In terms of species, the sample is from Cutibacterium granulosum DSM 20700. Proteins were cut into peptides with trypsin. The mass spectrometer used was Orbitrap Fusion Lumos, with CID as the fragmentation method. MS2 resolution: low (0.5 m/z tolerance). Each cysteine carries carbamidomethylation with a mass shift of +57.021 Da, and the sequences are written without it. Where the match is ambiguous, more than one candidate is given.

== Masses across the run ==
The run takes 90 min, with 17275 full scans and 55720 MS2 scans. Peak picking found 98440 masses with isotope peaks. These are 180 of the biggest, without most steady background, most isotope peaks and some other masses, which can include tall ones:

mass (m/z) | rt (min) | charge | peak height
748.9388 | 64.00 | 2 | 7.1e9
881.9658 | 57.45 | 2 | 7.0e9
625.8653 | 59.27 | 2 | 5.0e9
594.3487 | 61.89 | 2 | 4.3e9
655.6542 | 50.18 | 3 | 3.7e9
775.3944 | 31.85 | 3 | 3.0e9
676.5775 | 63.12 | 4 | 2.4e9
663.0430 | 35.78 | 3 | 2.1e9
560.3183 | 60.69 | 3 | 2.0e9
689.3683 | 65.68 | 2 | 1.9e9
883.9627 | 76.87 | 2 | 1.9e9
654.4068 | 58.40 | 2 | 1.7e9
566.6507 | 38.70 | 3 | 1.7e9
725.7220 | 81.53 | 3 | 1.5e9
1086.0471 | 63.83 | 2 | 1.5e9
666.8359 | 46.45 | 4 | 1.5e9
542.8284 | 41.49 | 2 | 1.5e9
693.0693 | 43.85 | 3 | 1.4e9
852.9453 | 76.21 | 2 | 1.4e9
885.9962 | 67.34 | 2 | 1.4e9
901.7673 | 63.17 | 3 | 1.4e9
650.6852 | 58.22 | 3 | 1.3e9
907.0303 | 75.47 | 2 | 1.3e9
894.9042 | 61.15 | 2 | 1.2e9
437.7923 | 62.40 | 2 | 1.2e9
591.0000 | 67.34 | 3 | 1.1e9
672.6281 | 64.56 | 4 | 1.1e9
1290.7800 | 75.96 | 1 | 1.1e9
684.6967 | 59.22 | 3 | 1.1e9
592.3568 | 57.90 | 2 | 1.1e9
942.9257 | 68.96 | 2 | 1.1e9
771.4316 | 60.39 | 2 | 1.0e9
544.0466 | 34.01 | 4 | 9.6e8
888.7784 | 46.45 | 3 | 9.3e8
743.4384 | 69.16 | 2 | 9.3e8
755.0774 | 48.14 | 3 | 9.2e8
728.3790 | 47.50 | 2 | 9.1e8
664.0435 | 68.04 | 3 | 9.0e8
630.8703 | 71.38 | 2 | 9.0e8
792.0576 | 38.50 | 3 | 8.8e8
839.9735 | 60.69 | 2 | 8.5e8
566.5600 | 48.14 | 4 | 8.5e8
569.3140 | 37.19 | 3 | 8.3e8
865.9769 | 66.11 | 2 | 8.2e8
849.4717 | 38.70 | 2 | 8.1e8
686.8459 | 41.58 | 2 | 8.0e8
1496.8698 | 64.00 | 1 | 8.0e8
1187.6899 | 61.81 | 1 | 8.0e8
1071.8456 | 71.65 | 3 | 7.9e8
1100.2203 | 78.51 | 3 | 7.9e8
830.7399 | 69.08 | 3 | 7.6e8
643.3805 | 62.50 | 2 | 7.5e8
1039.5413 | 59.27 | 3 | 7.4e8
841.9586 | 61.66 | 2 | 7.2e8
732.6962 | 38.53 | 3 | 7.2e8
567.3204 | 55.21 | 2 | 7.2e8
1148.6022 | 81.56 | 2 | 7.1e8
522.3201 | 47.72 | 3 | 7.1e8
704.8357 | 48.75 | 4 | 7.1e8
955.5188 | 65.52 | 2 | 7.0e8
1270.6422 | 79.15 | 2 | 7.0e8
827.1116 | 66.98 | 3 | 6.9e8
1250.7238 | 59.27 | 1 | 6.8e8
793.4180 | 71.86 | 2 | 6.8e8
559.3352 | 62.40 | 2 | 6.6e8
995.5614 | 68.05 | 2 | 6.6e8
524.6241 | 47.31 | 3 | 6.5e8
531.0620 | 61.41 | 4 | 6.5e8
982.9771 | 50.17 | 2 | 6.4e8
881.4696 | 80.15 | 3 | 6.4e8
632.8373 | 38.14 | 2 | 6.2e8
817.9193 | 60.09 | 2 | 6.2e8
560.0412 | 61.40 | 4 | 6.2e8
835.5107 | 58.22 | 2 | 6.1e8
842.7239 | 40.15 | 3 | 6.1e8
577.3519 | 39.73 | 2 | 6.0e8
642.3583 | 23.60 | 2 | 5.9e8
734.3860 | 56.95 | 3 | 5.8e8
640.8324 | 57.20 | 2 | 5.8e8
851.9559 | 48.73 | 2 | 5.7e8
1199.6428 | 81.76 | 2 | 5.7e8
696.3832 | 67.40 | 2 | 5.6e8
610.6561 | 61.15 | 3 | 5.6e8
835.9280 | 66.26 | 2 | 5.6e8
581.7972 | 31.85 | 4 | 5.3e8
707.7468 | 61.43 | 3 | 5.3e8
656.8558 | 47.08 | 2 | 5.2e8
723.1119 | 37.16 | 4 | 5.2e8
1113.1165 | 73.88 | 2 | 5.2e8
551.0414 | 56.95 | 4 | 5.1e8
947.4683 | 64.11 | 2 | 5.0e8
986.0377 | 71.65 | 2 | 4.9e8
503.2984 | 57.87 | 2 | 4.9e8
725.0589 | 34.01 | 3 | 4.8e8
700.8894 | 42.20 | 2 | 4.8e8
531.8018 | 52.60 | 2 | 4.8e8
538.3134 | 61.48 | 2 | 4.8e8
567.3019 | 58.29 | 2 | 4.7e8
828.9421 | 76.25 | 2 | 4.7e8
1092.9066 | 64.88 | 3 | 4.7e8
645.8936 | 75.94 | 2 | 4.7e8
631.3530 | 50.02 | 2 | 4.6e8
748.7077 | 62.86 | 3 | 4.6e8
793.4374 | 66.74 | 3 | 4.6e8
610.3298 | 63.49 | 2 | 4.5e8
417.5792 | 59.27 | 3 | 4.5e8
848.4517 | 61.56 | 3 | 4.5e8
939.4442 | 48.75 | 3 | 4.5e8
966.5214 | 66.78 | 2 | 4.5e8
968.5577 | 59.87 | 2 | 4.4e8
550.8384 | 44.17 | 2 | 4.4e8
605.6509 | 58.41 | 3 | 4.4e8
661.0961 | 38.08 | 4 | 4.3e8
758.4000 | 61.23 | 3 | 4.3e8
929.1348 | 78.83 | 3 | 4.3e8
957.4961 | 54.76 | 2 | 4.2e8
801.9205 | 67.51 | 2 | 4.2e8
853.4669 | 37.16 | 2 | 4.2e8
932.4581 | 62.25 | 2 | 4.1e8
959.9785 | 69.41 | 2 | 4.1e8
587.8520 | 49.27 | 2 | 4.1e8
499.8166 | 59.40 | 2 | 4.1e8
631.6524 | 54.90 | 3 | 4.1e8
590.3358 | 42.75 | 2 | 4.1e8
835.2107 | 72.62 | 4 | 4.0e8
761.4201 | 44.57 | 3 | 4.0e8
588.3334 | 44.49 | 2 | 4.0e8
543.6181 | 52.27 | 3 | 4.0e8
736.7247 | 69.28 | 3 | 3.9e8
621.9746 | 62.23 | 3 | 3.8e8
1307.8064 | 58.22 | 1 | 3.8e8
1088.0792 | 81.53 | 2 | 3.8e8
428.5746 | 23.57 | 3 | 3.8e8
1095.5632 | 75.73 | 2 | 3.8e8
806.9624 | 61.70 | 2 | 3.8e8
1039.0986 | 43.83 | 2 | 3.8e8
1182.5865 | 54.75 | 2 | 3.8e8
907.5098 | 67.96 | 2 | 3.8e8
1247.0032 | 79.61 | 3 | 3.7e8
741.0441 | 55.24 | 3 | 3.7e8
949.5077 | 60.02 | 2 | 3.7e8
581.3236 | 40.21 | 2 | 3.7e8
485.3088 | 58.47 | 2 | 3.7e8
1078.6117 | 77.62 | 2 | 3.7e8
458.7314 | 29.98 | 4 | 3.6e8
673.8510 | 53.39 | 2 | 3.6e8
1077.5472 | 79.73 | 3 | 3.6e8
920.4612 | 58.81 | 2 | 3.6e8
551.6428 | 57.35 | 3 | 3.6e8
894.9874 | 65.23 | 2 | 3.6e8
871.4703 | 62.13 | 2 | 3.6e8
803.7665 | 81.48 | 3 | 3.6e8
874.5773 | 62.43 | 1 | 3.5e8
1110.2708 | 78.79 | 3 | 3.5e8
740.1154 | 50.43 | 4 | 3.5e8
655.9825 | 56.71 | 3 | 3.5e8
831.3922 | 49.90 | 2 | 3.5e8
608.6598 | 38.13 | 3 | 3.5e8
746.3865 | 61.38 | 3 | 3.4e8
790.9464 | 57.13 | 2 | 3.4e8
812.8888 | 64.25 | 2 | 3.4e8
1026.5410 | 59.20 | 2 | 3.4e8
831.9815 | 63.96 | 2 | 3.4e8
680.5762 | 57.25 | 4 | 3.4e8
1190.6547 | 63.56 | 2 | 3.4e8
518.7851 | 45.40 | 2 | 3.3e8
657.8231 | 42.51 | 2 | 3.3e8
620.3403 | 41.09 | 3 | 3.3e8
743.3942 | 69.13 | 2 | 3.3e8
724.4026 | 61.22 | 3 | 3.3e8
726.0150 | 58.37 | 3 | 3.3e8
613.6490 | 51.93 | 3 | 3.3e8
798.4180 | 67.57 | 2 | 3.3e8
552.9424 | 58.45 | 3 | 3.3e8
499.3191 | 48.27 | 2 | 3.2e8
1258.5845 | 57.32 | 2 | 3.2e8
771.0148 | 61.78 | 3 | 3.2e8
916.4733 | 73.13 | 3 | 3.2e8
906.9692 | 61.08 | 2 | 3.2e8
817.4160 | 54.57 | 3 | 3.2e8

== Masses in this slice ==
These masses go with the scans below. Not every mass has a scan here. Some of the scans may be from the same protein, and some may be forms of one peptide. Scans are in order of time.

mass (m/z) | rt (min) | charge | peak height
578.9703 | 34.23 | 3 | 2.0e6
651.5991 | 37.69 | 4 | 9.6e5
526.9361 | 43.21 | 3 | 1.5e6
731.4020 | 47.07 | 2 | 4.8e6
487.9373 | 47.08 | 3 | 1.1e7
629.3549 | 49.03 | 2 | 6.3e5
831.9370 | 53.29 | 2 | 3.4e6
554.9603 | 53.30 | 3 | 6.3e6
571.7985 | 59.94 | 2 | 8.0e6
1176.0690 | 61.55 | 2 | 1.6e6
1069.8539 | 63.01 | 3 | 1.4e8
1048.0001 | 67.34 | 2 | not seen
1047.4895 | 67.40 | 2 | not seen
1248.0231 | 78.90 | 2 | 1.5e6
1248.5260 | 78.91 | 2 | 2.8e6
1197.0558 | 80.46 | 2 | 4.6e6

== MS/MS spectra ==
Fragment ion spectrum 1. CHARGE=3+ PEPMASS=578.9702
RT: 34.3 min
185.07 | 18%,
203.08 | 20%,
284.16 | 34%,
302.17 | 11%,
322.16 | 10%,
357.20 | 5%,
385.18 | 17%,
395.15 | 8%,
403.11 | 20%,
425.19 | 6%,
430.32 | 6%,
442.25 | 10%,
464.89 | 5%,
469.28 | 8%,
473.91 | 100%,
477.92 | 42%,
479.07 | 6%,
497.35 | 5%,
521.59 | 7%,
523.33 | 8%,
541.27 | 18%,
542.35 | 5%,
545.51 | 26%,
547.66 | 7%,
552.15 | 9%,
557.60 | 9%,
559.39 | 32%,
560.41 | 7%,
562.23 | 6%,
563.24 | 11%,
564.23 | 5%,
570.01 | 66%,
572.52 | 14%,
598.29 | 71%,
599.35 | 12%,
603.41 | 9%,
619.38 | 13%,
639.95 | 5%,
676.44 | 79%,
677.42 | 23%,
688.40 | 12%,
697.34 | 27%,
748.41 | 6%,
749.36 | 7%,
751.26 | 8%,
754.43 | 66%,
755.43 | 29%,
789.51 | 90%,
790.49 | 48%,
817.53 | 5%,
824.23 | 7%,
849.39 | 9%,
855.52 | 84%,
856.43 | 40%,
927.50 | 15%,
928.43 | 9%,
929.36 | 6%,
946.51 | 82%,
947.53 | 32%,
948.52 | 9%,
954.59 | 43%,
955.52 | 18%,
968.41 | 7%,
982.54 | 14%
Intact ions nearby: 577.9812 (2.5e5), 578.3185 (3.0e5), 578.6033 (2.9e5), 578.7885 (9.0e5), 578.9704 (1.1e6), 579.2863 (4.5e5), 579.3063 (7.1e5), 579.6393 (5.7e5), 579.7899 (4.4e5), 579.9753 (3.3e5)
Proposed peptide: RSFATLIPTEGHYSR
Confidence in the match: 99%
Close rivals: nothing close
Protein: Rv2525c-like glycoside hydrolase-like domain-containing protein (L860_15120, A0A9X5LQY2)
Annotated peaks: 284.16: y7^3+; 395.15: b7^2+; 464.89: y8-18^2+; 473.91: y8^2+; 562.23: y4; 563.24: b5; 564.23: b5 isotope; 619.38: y5; 676.44: b6; 677.42: b6 isotope; 748.41: y6; 789.51: b7; 790.49: b7 isotope; 849.39: y7; 946.51: y8; 947.53: y8 isotope

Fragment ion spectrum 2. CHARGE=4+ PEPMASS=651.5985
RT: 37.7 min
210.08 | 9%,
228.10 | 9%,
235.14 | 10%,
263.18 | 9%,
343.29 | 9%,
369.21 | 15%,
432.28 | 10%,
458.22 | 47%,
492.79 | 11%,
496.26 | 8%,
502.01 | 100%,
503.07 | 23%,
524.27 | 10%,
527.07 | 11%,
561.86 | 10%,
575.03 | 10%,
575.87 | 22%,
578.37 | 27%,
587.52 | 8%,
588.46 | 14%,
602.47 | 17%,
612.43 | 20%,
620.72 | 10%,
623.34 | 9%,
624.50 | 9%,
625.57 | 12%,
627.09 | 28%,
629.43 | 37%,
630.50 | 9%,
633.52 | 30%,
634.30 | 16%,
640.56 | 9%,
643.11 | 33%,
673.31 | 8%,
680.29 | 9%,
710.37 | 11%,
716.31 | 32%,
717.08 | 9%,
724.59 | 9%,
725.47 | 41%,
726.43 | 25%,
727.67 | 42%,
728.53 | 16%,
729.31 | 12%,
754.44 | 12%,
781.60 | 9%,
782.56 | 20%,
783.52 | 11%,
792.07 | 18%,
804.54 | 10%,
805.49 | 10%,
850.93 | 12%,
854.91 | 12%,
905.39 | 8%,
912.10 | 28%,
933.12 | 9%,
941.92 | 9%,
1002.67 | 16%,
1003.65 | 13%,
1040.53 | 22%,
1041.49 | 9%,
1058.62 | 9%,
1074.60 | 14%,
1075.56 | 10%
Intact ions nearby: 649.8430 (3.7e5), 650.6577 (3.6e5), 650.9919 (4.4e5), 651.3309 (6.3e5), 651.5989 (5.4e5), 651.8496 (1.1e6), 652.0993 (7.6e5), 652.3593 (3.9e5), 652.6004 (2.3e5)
Proposed peptide: TKIDPGIGPDGVGGHTPSKLEDTLAK
Confidence in the match: 90%
Close rivals: nothing close
Protein: Rv2525c-like glycoside hydrolase-like domain-containing protein (L860_15120, A0A9X5LQY2)
Annotated peaks: 343.29: b3; 432.28: y4; 458.22: b4; 502.01: b16^3+; 575.87: b12^2+ or y17^3+; 612.43: b6; 716.31: y22^3+; 725.47: b7; 726.43: b7 isotope; 727.67: y14^2+; 782.56: b8; 783.52: b8 isotope

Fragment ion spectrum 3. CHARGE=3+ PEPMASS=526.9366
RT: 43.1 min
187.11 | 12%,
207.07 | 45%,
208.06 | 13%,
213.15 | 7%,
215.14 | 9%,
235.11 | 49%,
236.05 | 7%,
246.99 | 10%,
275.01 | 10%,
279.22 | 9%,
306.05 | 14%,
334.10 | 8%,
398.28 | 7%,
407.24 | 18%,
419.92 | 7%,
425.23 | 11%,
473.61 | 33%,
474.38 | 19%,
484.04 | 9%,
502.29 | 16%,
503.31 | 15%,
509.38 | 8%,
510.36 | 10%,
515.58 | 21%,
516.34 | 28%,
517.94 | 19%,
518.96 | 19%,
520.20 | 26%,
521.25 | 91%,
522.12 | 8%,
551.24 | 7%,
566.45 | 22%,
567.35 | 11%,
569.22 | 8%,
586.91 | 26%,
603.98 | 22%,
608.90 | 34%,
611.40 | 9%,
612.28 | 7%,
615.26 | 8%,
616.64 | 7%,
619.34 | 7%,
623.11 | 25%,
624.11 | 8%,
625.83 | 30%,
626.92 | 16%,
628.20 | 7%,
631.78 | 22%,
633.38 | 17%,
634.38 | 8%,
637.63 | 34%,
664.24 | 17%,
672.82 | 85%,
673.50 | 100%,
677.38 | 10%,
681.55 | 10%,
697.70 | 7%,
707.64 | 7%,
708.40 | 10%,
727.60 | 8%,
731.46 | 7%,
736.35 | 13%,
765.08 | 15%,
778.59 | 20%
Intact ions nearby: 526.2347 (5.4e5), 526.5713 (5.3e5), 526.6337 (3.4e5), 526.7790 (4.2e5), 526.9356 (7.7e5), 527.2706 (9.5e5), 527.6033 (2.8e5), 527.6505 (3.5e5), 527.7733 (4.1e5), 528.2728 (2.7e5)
Against scan 1, this peptide measures about 156.10 Da lighter. The peaks in common include that scan's y5 and y8^2+. Shifted by that mass: scan 1's b6 to 520.20 (b5 here), b7 to 633.38 (b6 here).
Proposed peptide: SFATLIPTEGHYSR
Confidence in the match: 99%
Close rivals: nothing close
Protein: Rv2525c-like glycoside hydrolase-like domain-containing protein (L860_15120, A0A9X5LQY2)
Annotated peaks: 207.07: a2; 213.15: y3^2+; 235.11: b2; 306.05: b3; 425.23: y3 or y7^2+; 473.61: y8^2+; 502.29: b5-18; 509.38: b10^2+; 520.20: b5; 521.25: precursor-18^3+; 586.91: y10^2+; 619.34: y5; 633.38: b6; 634.38: b6 isotope; 637.63: y11^2+; 672.82: y12^2+; 731.46: y6-17

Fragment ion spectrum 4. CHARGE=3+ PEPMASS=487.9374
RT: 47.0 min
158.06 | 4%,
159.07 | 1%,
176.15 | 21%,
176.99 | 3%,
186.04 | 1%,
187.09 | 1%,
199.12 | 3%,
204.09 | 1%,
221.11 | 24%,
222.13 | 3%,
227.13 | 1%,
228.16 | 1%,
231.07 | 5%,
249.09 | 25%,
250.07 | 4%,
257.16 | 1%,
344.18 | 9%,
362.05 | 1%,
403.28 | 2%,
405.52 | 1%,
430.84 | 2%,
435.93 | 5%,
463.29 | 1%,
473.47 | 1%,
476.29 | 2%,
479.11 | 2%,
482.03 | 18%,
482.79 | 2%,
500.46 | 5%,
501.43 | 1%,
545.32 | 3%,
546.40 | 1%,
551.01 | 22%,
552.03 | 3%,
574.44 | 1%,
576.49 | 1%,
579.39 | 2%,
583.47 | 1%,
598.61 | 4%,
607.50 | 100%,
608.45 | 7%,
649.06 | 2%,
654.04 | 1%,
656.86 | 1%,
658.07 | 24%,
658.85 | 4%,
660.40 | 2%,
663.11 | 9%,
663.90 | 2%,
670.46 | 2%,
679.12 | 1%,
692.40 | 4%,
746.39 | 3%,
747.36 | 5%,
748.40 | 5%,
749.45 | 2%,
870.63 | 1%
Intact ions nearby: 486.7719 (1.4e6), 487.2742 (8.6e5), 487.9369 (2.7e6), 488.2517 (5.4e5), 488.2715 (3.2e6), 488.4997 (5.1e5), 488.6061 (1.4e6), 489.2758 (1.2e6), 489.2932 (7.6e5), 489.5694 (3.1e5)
Proposed peptide: FTITESLSHSLVK
Confidence in the match: 99%
Close rivals: nothing close
Protein: Rv2525c-like glycoside hydrolase-like domain-containing protein (L860_15120, A0A9X5LQY2)
Annotated peaks: 221.11: a2; 231.07: b2-18; 249.09: b2; 344.18: b3-18; 435.93: y8^2+; 482.03: precursor-18^3+; 551.01: y10^2+; 607.50: y11^2+; 658.07: y12^2+

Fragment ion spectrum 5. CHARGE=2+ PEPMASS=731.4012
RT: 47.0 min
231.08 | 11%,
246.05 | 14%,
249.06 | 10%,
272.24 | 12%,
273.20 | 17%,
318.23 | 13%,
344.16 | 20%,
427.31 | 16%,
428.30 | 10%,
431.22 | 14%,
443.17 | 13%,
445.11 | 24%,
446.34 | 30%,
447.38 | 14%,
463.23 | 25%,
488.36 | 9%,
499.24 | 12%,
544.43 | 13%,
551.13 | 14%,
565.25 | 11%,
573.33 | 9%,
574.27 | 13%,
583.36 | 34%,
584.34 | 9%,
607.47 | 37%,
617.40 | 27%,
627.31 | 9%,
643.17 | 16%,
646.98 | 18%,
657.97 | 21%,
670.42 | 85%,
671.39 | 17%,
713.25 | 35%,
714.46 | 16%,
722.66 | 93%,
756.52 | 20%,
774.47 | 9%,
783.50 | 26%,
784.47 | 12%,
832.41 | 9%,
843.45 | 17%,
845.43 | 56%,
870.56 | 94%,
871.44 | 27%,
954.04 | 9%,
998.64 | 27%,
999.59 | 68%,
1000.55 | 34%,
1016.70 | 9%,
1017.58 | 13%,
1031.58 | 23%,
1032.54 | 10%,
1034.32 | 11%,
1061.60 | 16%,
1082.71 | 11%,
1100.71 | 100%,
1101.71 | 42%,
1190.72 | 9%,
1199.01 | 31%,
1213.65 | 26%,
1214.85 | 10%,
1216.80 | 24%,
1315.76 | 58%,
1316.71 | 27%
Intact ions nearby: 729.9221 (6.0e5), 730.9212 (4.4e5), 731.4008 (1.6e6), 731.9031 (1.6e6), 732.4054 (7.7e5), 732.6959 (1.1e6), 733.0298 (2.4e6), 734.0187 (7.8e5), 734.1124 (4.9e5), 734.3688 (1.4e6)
Same neutral mass as scan 4, at another charge and at about the same time. Shared peaks include scan 4's b2, y10^2+, y11^2+ and y12^2+.
Proposed peptide: FTITESLSHSLVK
Confidence in the match: 99%
Close rivals: nothing close
Protein: Rv2525c-like glycoside hydrolase-like domain-containing protein (L860_15120, A0A9X5LQY2)
Annotated peaks: 231.08: b2-18; 249.06: b2; 344.16: b3-18; 446.34: y4; 463.23: b4; 551.13: y10^2+; 574.27: b5-18; 583.36: y5; 584.34: y5 isotope; 607.47: y11^2+; 657.97: y12^2+; 670.42: y6; 671.39: y6 isotope; 722.66: precursor-18^2+; 774.47: b7-18; 783.50: y7; 784.47: y7 isotope; 870.56: y8; 871.44: y8 isotope; 999.59: y9; 1000.55: y9 isotope; 1100.71: y10; 1101.71: y10 isotope; 1213.65: y11; 1216.80: b11; 1315.76: b12; 1316.71: b12 isotope

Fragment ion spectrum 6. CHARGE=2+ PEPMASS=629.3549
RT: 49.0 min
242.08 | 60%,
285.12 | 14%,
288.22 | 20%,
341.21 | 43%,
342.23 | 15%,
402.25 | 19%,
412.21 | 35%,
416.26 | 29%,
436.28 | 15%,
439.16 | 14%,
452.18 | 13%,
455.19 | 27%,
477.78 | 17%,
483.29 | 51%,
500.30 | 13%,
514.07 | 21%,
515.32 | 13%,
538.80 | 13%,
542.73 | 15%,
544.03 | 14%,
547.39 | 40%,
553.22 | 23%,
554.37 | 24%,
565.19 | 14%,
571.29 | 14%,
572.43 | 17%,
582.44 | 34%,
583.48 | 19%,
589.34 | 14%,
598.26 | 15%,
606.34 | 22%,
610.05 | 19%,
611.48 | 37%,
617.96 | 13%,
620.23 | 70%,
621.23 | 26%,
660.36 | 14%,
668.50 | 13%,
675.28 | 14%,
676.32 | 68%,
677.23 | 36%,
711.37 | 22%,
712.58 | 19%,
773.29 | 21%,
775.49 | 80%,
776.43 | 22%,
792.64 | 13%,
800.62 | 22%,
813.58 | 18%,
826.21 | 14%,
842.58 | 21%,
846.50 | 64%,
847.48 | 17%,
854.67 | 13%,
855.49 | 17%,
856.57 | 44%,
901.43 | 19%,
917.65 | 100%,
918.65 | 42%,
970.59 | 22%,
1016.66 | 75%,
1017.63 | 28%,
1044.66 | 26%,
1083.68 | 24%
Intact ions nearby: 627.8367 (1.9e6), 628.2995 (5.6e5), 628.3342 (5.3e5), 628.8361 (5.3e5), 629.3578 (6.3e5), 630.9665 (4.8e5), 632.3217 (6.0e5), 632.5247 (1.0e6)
Proposed peptide: LQVAAVEMQIR
Confidence in the match: 99%
Close rivals: nothing close
Protein: Rv2525c-like glycoside hydrolase-like domain-containing protein (L860_15120, A0A9X5LQY2)
Annotated peaks: 242.08: b2; 288.22: y2; 341.21: b3; 412.21: b4; 416.26: y3; 483.29: b5; 547.39: y4; 582.44: b6; 620.23: precursor-18^2+; 676.32: y5; 677.23: y5 isotope; 711.37: b7; 775.49: y6; 776.43: y6 isotope; 842.58: b8; 846.50: y7; 847.48: y7 isotope; 917.65: y8; 918.65: y8 isotope; 970.59: b9; 1016.66: y9; 1017.63: y9 isotope; 1083.68: b10

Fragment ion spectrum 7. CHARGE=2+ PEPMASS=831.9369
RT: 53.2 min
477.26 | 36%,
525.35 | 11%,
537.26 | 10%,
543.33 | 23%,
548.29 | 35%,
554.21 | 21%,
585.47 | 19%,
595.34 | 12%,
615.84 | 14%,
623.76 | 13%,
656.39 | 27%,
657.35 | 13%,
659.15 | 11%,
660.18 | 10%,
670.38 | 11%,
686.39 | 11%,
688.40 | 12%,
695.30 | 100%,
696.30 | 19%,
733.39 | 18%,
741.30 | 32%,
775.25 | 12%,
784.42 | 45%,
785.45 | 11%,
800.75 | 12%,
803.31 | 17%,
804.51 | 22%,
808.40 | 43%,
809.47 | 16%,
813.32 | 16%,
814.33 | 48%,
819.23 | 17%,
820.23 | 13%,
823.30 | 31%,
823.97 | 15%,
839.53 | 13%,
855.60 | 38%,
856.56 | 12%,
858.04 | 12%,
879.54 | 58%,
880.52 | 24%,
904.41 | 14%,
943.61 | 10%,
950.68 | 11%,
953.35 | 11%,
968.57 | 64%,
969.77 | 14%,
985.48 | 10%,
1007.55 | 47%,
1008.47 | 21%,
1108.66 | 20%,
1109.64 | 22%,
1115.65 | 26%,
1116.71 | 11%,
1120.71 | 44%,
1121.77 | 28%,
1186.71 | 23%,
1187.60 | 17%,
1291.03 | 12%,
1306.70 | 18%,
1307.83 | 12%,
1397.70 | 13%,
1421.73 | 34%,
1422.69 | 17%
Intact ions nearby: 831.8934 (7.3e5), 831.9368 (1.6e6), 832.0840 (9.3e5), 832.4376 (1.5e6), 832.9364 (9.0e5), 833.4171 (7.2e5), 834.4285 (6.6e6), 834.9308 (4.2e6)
Proposed peptide: LKDGELQAIFAGNMR
Confidence in the match: 99%
Close rivals: nothing close
Protein: Rv2525c-like glycoside hydrolase-like domain-containing protein (L860_15120, A0A9X5LQY2)
Annotated peaks: 477.26: y4; 525.35: b5-18; 543.33: b5; 548.29: y5; 656.39: b6; 657.35: b6 isotope; 695.30: y6; 696.30: y6 isotope; 784.42: b7; 785.45: b7 isotope; 808.40: y7; 809.47: y7 isotope; 823.30: precursor-18^2+; 855.60: b8; 856.56: b8 isotope; 879.54: y8; 880.52: y8 isotope; 968.57: b9; 969.77: b9 isotope; 1007.55: y9; 1008.47: y9 isotope; 1115.65: b10; 1116.71: b10 isotope; 1120.71: y10; 1121.77: y10 isotope; 1186.71: b11; 1187.60: b11 isotope; 1306.70: y12; 1307.83: y12 isotope; 1421.73: y13; 1422.69: y13 isotope

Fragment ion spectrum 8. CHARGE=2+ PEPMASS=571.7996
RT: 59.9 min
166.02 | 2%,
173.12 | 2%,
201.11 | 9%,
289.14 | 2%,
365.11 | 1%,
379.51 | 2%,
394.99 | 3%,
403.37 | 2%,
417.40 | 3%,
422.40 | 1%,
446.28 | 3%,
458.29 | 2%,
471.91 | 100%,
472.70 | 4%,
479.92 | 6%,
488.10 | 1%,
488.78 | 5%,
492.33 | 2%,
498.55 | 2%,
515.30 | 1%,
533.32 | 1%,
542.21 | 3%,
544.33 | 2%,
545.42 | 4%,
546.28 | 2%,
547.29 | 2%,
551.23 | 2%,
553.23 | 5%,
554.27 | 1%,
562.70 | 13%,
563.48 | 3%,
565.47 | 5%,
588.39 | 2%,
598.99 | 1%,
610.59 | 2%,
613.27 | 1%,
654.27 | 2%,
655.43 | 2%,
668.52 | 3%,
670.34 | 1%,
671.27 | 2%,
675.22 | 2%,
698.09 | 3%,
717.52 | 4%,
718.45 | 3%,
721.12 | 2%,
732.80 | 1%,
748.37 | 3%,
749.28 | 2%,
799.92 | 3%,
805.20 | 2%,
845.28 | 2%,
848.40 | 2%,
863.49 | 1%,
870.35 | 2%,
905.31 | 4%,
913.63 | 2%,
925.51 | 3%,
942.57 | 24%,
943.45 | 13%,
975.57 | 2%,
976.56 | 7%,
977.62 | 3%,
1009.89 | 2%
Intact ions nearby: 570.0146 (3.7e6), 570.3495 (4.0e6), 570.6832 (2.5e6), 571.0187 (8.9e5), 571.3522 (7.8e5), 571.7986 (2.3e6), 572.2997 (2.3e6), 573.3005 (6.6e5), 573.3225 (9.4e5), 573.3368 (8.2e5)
Proposed peptide: LSPFFEGFAK
Confidence in the match: 99%
Close rivals: nothing close
Protein: Rv2525c-like glycoside hydrolase-like domain-containing protein (L860_15120, A0A9X5LQY2)
Annotated peaks: 201.11: b2; 417.40: a4; 471.91: y8^2+; 562.70: precursor-18^2+; 942.57: y8; 943.45: y8 isotope

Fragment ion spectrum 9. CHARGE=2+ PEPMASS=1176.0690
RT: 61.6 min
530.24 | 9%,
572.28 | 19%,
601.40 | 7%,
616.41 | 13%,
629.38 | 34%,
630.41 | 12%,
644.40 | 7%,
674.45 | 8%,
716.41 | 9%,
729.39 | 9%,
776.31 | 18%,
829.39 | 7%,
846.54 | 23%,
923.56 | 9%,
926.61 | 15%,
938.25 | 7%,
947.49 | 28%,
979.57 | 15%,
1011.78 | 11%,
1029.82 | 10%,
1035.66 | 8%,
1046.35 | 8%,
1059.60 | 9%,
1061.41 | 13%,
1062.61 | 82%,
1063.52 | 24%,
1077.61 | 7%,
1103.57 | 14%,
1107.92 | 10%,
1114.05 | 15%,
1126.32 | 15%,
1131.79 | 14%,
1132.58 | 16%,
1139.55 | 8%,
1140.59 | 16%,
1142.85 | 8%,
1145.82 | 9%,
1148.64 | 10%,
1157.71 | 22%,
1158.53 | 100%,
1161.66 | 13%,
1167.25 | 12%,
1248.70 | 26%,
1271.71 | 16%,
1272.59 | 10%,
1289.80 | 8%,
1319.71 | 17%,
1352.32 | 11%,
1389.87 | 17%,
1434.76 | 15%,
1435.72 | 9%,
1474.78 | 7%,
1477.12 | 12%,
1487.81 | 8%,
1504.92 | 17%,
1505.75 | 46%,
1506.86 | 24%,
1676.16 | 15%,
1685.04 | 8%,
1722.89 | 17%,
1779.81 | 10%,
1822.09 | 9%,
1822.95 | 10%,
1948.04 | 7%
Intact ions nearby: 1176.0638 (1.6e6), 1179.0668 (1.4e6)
Proposed peptide: ALQSEFGIADASVN[Deamidated]GNFGPATQR
Confidence in the match: 98%
Close rivals: nothing close
Protein: Rv2525c-like glycoside hydrolase-like domain-containing protein (L860_15120, A0A9X5LQY2)
Annotated peaks: 629.38: y6; 630.41: y6 isotope; 716.41: b7-17; 829.39: b8-17; 846.54: b8; 947.49: y9; 1062.61: y10; 1063.52: y10 isotope; 1103.57: b11; 1131.79: y22-18^2+; 1140.59: y22^2+; 1161.66: y11; 1167.25: precursor-18^2+; 1248.70: y12; 1271.71: b13-18; 1272.59: b13-18 isotope; 1289.80: b13; 1319.71: y13; 1434.76: y14; 1435.72: y14 isotope; 1487.81: y15-18; 1505.75: y15; 1506.86: y15 isotope; 1722.89: b17; 1779.81: b18; 1822.95: y18; 1948.04: b20

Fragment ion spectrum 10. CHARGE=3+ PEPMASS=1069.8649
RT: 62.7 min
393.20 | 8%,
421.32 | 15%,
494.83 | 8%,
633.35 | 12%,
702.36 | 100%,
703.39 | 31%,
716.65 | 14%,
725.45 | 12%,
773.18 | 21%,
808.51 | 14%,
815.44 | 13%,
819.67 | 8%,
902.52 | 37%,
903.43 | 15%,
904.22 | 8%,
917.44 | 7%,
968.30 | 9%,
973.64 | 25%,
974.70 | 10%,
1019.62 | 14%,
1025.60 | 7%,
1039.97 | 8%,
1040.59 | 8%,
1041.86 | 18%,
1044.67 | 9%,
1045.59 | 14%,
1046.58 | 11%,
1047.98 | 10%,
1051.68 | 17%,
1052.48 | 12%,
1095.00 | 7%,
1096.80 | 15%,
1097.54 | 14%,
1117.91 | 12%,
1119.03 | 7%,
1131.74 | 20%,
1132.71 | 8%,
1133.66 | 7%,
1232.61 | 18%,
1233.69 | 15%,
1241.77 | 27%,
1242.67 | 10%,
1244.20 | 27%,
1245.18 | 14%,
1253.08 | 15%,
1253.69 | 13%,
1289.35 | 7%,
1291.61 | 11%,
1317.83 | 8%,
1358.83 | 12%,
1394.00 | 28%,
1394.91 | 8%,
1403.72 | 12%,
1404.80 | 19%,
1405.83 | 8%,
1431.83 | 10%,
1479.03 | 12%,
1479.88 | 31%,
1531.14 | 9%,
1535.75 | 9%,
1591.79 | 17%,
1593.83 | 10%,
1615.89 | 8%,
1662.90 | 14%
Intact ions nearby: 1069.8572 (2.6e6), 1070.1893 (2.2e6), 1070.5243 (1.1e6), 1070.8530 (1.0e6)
Proposed peptide: no confident match

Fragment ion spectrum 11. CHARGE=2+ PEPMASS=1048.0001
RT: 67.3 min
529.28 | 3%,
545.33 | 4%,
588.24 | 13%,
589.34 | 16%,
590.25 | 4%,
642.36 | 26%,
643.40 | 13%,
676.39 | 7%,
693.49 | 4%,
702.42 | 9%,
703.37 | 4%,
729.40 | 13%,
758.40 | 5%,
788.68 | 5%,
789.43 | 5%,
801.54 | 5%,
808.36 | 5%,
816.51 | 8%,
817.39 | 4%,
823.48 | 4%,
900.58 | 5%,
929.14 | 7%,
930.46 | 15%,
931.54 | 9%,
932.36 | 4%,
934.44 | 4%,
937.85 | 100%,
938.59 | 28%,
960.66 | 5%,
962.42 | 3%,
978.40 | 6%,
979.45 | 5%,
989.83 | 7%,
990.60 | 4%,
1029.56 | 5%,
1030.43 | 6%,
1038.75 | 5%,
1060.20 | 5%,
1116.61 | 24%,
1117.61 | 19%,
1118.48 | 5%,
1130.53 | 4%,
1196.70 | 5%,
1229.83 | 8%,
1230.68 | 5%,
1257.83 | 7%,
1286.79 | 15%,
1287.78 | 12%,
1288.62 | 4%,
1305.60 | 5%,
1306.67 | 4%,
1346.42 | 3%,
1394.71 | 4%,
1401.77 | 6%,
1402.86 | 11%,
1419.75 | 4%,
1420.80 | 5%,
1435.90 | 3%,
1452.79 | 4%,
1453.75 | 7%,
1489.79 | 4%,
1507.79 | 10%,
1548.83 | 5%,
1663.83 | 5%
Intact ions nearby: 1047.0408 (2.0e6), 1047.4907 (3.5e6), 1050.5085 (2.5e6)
Proposed peptide: GYPGGNFDGIWNSSPPFGPK isolated at M+1
Confidence in the match: 90%
Close rivals: nothing close
Protein: Rv2525c-like glycoside hydrolase-like domain-containing protein (L860_15120, A0A9X5LQY2)
Annotated peaks: 529.28: b6-17; 545.33: y5; 642.36: y6; 643.40: y6 isotope; 676.39: b7-17; 693.49: b7; 729.40: y7; 808.36: b8; 816.51: y8; 817.39: y8 isotope; 930.46: y9; 931.54: y9 isotope; 937.85: y18^2+; 978.40: b10; 979.45: b10 isotope; 1116.61: y10; 1117.61: y10 isotope; 1229.83: y11; 1230.68: y11 isotope; 1286.79: y12; 1287.78: y12 isotope; 1401.77: y13; 1452.79: b14; 1548.83: y14

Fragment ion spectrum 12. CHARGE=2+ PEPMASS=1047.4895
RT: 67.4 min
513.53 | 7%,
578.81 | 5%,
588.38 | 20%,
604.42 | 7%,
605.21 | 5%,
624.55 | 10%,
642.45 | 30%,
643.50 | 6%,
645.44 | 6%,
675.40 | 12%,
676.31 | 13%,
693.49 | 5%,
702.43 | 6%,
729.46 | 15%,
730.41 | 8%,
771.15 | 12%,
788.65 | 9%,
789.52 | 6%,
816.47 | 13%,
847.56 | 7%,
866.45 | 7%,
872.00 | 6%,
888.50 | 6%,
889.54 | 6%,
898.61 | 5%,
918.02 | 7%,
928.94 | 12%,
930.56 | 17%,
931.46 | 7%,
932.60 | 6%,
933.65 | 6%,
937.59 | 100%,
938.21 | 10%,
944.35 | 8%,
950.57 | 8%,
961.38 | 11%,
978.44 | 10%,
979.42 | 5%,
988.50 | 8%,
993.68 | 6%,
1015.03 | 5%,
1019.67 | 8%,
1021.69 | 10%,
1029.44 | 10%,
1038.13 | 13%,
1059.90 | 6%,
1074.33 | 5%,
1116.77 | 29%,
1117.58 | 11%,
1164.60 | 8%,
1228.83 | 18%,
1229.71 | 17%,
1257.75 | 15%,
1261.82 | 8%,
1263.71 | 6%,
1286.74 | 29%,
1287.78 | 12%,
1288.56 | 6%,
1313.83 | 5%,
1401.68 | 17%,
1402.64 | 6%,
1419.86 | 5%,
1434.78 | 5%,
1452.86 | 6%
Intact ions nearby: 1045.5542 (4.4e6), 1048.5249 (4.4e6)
Proposed peptide: GYPGGNFDGIWNSSPPFGPK
Confidence in the match: 99%
Close rivals: nothing close
Protein: Rv2525c-like glycoside hydrolase-like domain-containing protein (L860_15120, A0A9X5LQY2)
Annotated peaks: 642.45: y6; 643.50: y6 isotope; 675.40: b7-18; 676.31: b7-17; 693.49: b7; 729.46: y7; 730.41: y7 isotope; 816.47: y8; 930.56: y9; 931.46: y9 isotope; 937.59: y18^2+; 961.38: b10-17; 978.44: b10; 979.42: b10 isotope; 1164.60: b11; 1229.71: y11; 1286.74: y12; 1287.78: y12 isotope; 1401.68: y13; 1402.64: y13 isotope; 1434.78: b14-18

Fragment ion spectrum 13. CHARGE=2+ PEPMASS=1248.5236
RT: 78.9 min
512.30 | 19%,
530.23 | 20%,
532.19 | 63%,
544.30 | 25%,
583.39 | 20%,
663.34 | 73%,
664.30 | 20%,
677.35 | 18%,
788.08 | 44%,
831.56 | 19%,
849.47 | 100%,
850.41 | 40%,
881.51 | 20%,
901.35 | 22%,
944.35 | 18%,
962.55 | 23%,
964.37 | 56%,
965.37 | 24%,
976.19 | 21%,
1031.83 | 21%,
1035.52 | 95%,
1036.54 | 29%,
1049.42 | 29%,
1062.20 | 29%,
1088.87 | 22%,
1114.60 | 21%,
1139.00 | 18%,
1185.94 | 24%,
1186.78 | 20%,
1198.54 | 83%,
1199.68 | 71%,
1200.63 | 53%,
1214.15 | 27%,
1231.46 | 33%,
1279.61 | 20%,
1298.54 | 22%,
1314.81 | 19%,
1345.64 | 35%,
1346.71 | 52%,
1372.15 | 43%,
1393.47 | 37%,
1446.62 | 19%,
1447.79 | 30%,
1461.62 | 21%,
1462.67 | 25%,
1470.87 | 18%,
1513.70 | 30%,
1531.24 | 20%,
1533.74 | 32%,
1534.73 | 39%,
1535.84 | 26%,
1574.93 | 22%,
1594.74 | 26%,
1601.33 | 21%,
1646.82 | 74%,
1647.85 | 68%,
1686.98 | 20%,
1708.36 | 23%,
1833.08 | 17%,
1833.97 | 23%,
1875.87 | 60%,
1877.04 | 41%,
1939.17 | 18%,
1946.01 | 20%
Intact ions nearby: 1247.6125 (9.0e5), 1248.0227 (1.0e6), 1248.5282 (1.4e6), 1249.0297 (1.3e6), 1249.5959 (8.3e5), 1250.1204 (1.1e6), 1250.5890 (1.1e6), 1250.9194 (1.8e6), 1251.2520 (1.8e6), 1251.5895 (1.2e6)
Proposed peptide: GDFGGWGGDLSTFYADWMNNER isolated at M+1
Confidence in the match: 98%
Close rivals: nothing close
Protein: Rv2525c-like glycoside hydrolase-like domain-containing protein (L860_15120, A0A9X5LQY2)
Annotated peaks: 532.19: y4; 663.34: y5; 664.30: y5 isotope; 677.35: b7; 849.47: y6; 850.41: y6 isotope; 881.51: y14^2+; 944.35: b10-18; 962.55: b10; 964.37: y7; 965.37: y7 isotope; 1031.83: y17^2+; 1035.52: y8; 1036.54: y8 isotope; 1049.42: b11; 1088.87: y19^2+; 1198.54: y9; 1199.68: y9 isotope; 1279.61: b13-18; 1345.64: y10; 1446.62: y11; 1513.70: b15-18; 1533.74: y12; 1646.82: y13; 1647.85: y13 isotope; 1875.87: y16; 1877.04: y16 isotope

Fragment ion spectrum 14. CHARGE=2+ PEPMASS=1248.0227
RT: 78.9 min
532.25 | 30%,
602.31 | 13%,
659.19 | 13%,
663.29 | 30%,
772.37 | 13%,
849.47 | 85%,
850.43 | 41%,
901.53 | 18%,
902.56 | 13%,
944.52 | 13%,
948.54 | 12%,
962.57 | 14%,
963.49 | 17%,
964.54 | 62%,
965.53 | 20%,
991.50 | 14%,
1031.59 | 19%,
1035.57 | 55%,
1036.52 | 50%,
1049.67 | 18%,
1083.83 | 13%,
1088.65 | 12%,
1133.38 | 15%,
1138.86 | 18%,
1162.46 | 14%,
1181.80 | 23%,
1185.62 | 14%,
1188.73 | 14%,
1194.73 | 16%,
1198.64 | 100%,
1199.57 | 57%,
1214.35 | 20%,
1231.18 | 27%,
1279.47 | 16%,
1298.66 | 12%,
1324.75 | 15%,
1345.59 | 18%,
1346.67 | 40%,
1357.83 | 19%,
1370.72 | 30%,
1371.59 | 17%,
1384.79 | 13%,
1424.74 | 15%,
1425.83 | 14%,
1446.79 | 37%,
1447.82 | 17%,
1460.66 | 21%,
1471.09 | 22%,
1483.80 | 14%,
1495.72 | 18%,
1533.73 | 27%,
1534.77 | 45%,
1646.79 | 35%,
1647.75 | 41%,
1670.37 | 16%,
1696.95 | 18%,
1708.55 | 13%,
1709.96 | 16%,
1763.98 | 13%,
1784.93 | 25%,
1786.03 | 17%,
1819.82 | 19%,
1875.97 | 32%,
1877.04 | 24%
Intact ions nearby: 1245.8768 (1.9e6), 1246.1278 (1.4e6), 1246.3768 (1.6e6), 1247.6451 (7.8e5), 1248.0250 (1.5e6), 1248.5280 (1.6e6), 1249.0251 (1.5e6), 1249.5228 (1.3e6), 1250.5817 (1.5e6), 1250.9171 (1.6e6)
Proposed peptide: GDFGGWGGDLSTFYADWMNNER
Confidence in the match: 99%
Close rivals: nothing close
Protein: Rv2525c-like glycoside hydrolase-like domain-containing protein (L860_15120, A0A9X5LQY2)
Annotated peaks: 532.25: y4; 602.31: b6-18; 663.29: y5; 849.47: y6; 850.43: y6 isotope; 944.52: b10-18; 962.57: b10; 964.54: y7; 965.53: y7 isotope; 1031.59: y17^2+ or b11-18; 1035.57: y8; 1049.67: b11; 1088.65: y19^2+; 1198.64: y9; 1199.57: y9 isotope; 1345.59: y10; 1446.79: y11; 1447.82: y11 isotope; 1460.66: b14; 1533.73: y12; 1646.79: y13; 1647.75: y13 isotope; 1875.97: y16; 1877.04: y16 isotope

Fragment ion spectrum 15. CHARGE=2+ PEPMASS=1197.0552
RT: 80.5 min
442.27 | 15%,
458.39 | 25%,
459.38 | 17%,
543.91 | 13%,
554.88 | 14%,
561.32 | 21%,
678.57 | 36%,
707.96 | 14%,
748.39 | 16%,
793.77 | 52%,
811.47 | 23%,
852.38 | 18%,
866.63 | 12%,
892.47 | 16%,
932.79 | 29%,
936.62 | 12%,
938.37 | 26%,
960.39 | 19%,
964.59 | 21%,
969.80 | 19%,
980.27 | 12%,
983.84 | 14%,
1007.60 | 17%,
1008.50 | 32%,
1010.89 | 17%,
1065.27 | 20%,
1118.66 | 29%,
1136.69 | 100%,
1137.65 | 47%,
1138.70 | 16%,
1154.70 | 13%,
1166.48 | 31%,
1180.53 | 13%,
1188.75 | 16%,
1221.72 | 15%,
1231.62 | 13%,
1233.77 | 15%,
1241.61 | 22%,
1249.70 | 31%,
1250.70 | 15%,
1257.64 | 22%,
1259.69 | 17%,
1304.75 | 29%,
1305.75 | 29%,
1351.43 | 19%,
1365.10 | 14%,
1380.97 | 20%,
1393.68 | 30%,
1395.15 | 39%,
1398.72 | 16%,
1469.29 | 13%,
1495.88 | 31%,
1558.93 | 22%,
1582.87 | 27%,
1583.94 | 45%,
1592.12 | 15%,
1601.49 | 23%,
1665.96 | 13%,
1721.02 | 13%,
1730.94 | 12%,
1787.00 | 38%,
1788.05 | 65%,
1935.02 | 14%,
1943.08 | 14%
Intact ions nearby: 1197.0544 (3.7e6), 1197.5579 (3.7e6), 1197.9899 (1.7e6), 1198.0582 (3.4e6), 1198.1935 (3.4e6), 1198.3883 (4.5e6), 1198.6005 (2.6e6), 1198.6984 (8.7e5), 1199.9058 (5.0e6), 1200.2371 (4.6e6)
Proposed peptide: GVESSFGFSDMIEDVDGYLLGR
Confidence in the match: 99%
Close rivals: nothing close
Protein: Rv2525c-like glycoside hydrolase-like domain-containing protein (L860_15120, A0A9X5LQY2)
Annotated peaks: 442.27: b5-18; 458.39: y4; 678.57: y6; 748.39: y13^2+; 811.47: b8; 892.47: y8; 1007.60: y9; 1118.66: y10-18; 1136.69: y10; 1137.65: y10 isotope; 1249.70: y11; 1250.70: y11 isotope; 1257.64: b12; 1495.88: y13; 1582.87: y14; 1787.00: y16

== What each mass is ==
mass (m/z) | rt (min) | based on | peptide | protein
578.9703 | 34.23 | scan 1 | RSFATLIPTEGHYSR | Rv2525c-like glycoside hydrolase-like domain-containing protein (A0A9X5LQY2)
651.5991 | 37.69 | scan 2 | TKIDPGIGPDGVGGHTPSKLEDTLAK | Rv2525c-like glycoside hydrolase-like domain-containing protein (A0A9X5LQY2)
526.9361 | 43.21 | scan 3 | SFATLIPTEGHYSR | Rv2525c-like glycoside hydrolase-like domain-containing protein (A0A9X5LQY2)
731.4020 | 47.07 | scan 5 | FTITESLSHSLVK | Rv2525c-like glycoside hydrolase-like domain-containing protein (A0A9X5LQY2)
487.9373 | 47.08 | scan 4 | FTITESLSHSLVK | Rv2525c-like glycoside hydrolase-like domain-containing protein (A0A9X5LQY2)
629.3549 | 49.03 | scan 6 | LQVAAVEMQIR | Rv2525c-like glycoside hydrolase-like domain-containing protein (A0A9X5LQY2)
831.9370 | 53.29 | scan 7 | LKDGELQAIFAGNMR | Rv2525c-like glycoside hydrolase-like domain-containing protein (A0A9X5LQY2)
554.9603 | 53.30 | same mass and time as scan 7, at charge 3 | LKDGELQAIFAGNMR | Rv2525c-like glycoside hydrolase-like domain-containing protein (A0A9X5LQY2)
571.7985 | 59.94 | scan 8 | LSPFFEGFAK | Rv2525c-like glycoside hydrolase-like domain-containing protein (A0A9X5LQY2)
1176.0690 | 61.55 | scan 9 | ALQSEFGIADASVN[Deamidated]GNFGPATQR | Rv2525c-like glycoside hydrolase-like domain-containing protein (A0A9X5LQY2)
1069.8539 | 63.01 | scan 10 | no label | -
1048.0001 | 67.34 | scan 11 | GYPGGNFDGIWNSSPPFGPK isolated at M+1 | Rv2525c-like glycoside hydrolase-like domain-containing protein (A0A9X5LQY2)
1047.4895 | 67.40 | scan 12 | GYPGGNFDGIWNSSPPFGPK | Rv2525c-like glycoside hydrolase-like domain-containing protein (A0A9X5LQY2)
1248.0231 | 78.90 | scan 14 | GDFGGWGGDLSTFYADWMNNER | Rv2525c-like glycoside hydrolase-like domain-containing protein (A0A9X5LQY2)
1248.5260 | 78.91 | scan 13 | GDFGGWGGDLSTFYADWMNNER isolated at M+1 | Rv2525c-like glycoside hydrolase-like domain-containing protein (A0A9X5LQY2)
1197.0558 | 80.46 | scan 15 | GVESSFGFSDMIEDVDGYLLGR | Rv2525c-like glycoside hydrolase-like domain-containing protein (A0A9X5LQY2)

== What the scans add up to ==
- Scans 1, 2, 3, 4, 5, 6, 7, 8, 9, 11, 12, 13, 14 and 15: 11 peptides of Rv2525c-like glycoside hydrolase-like domain-containing protein (L860_15120, A0A9X5LQY2). These scans cover residues 91-110, 171-185, 194-216, 309-321, 343-357, 505-530, 632-653, 670-691, 750-760 and 774-783 of its 792 residues.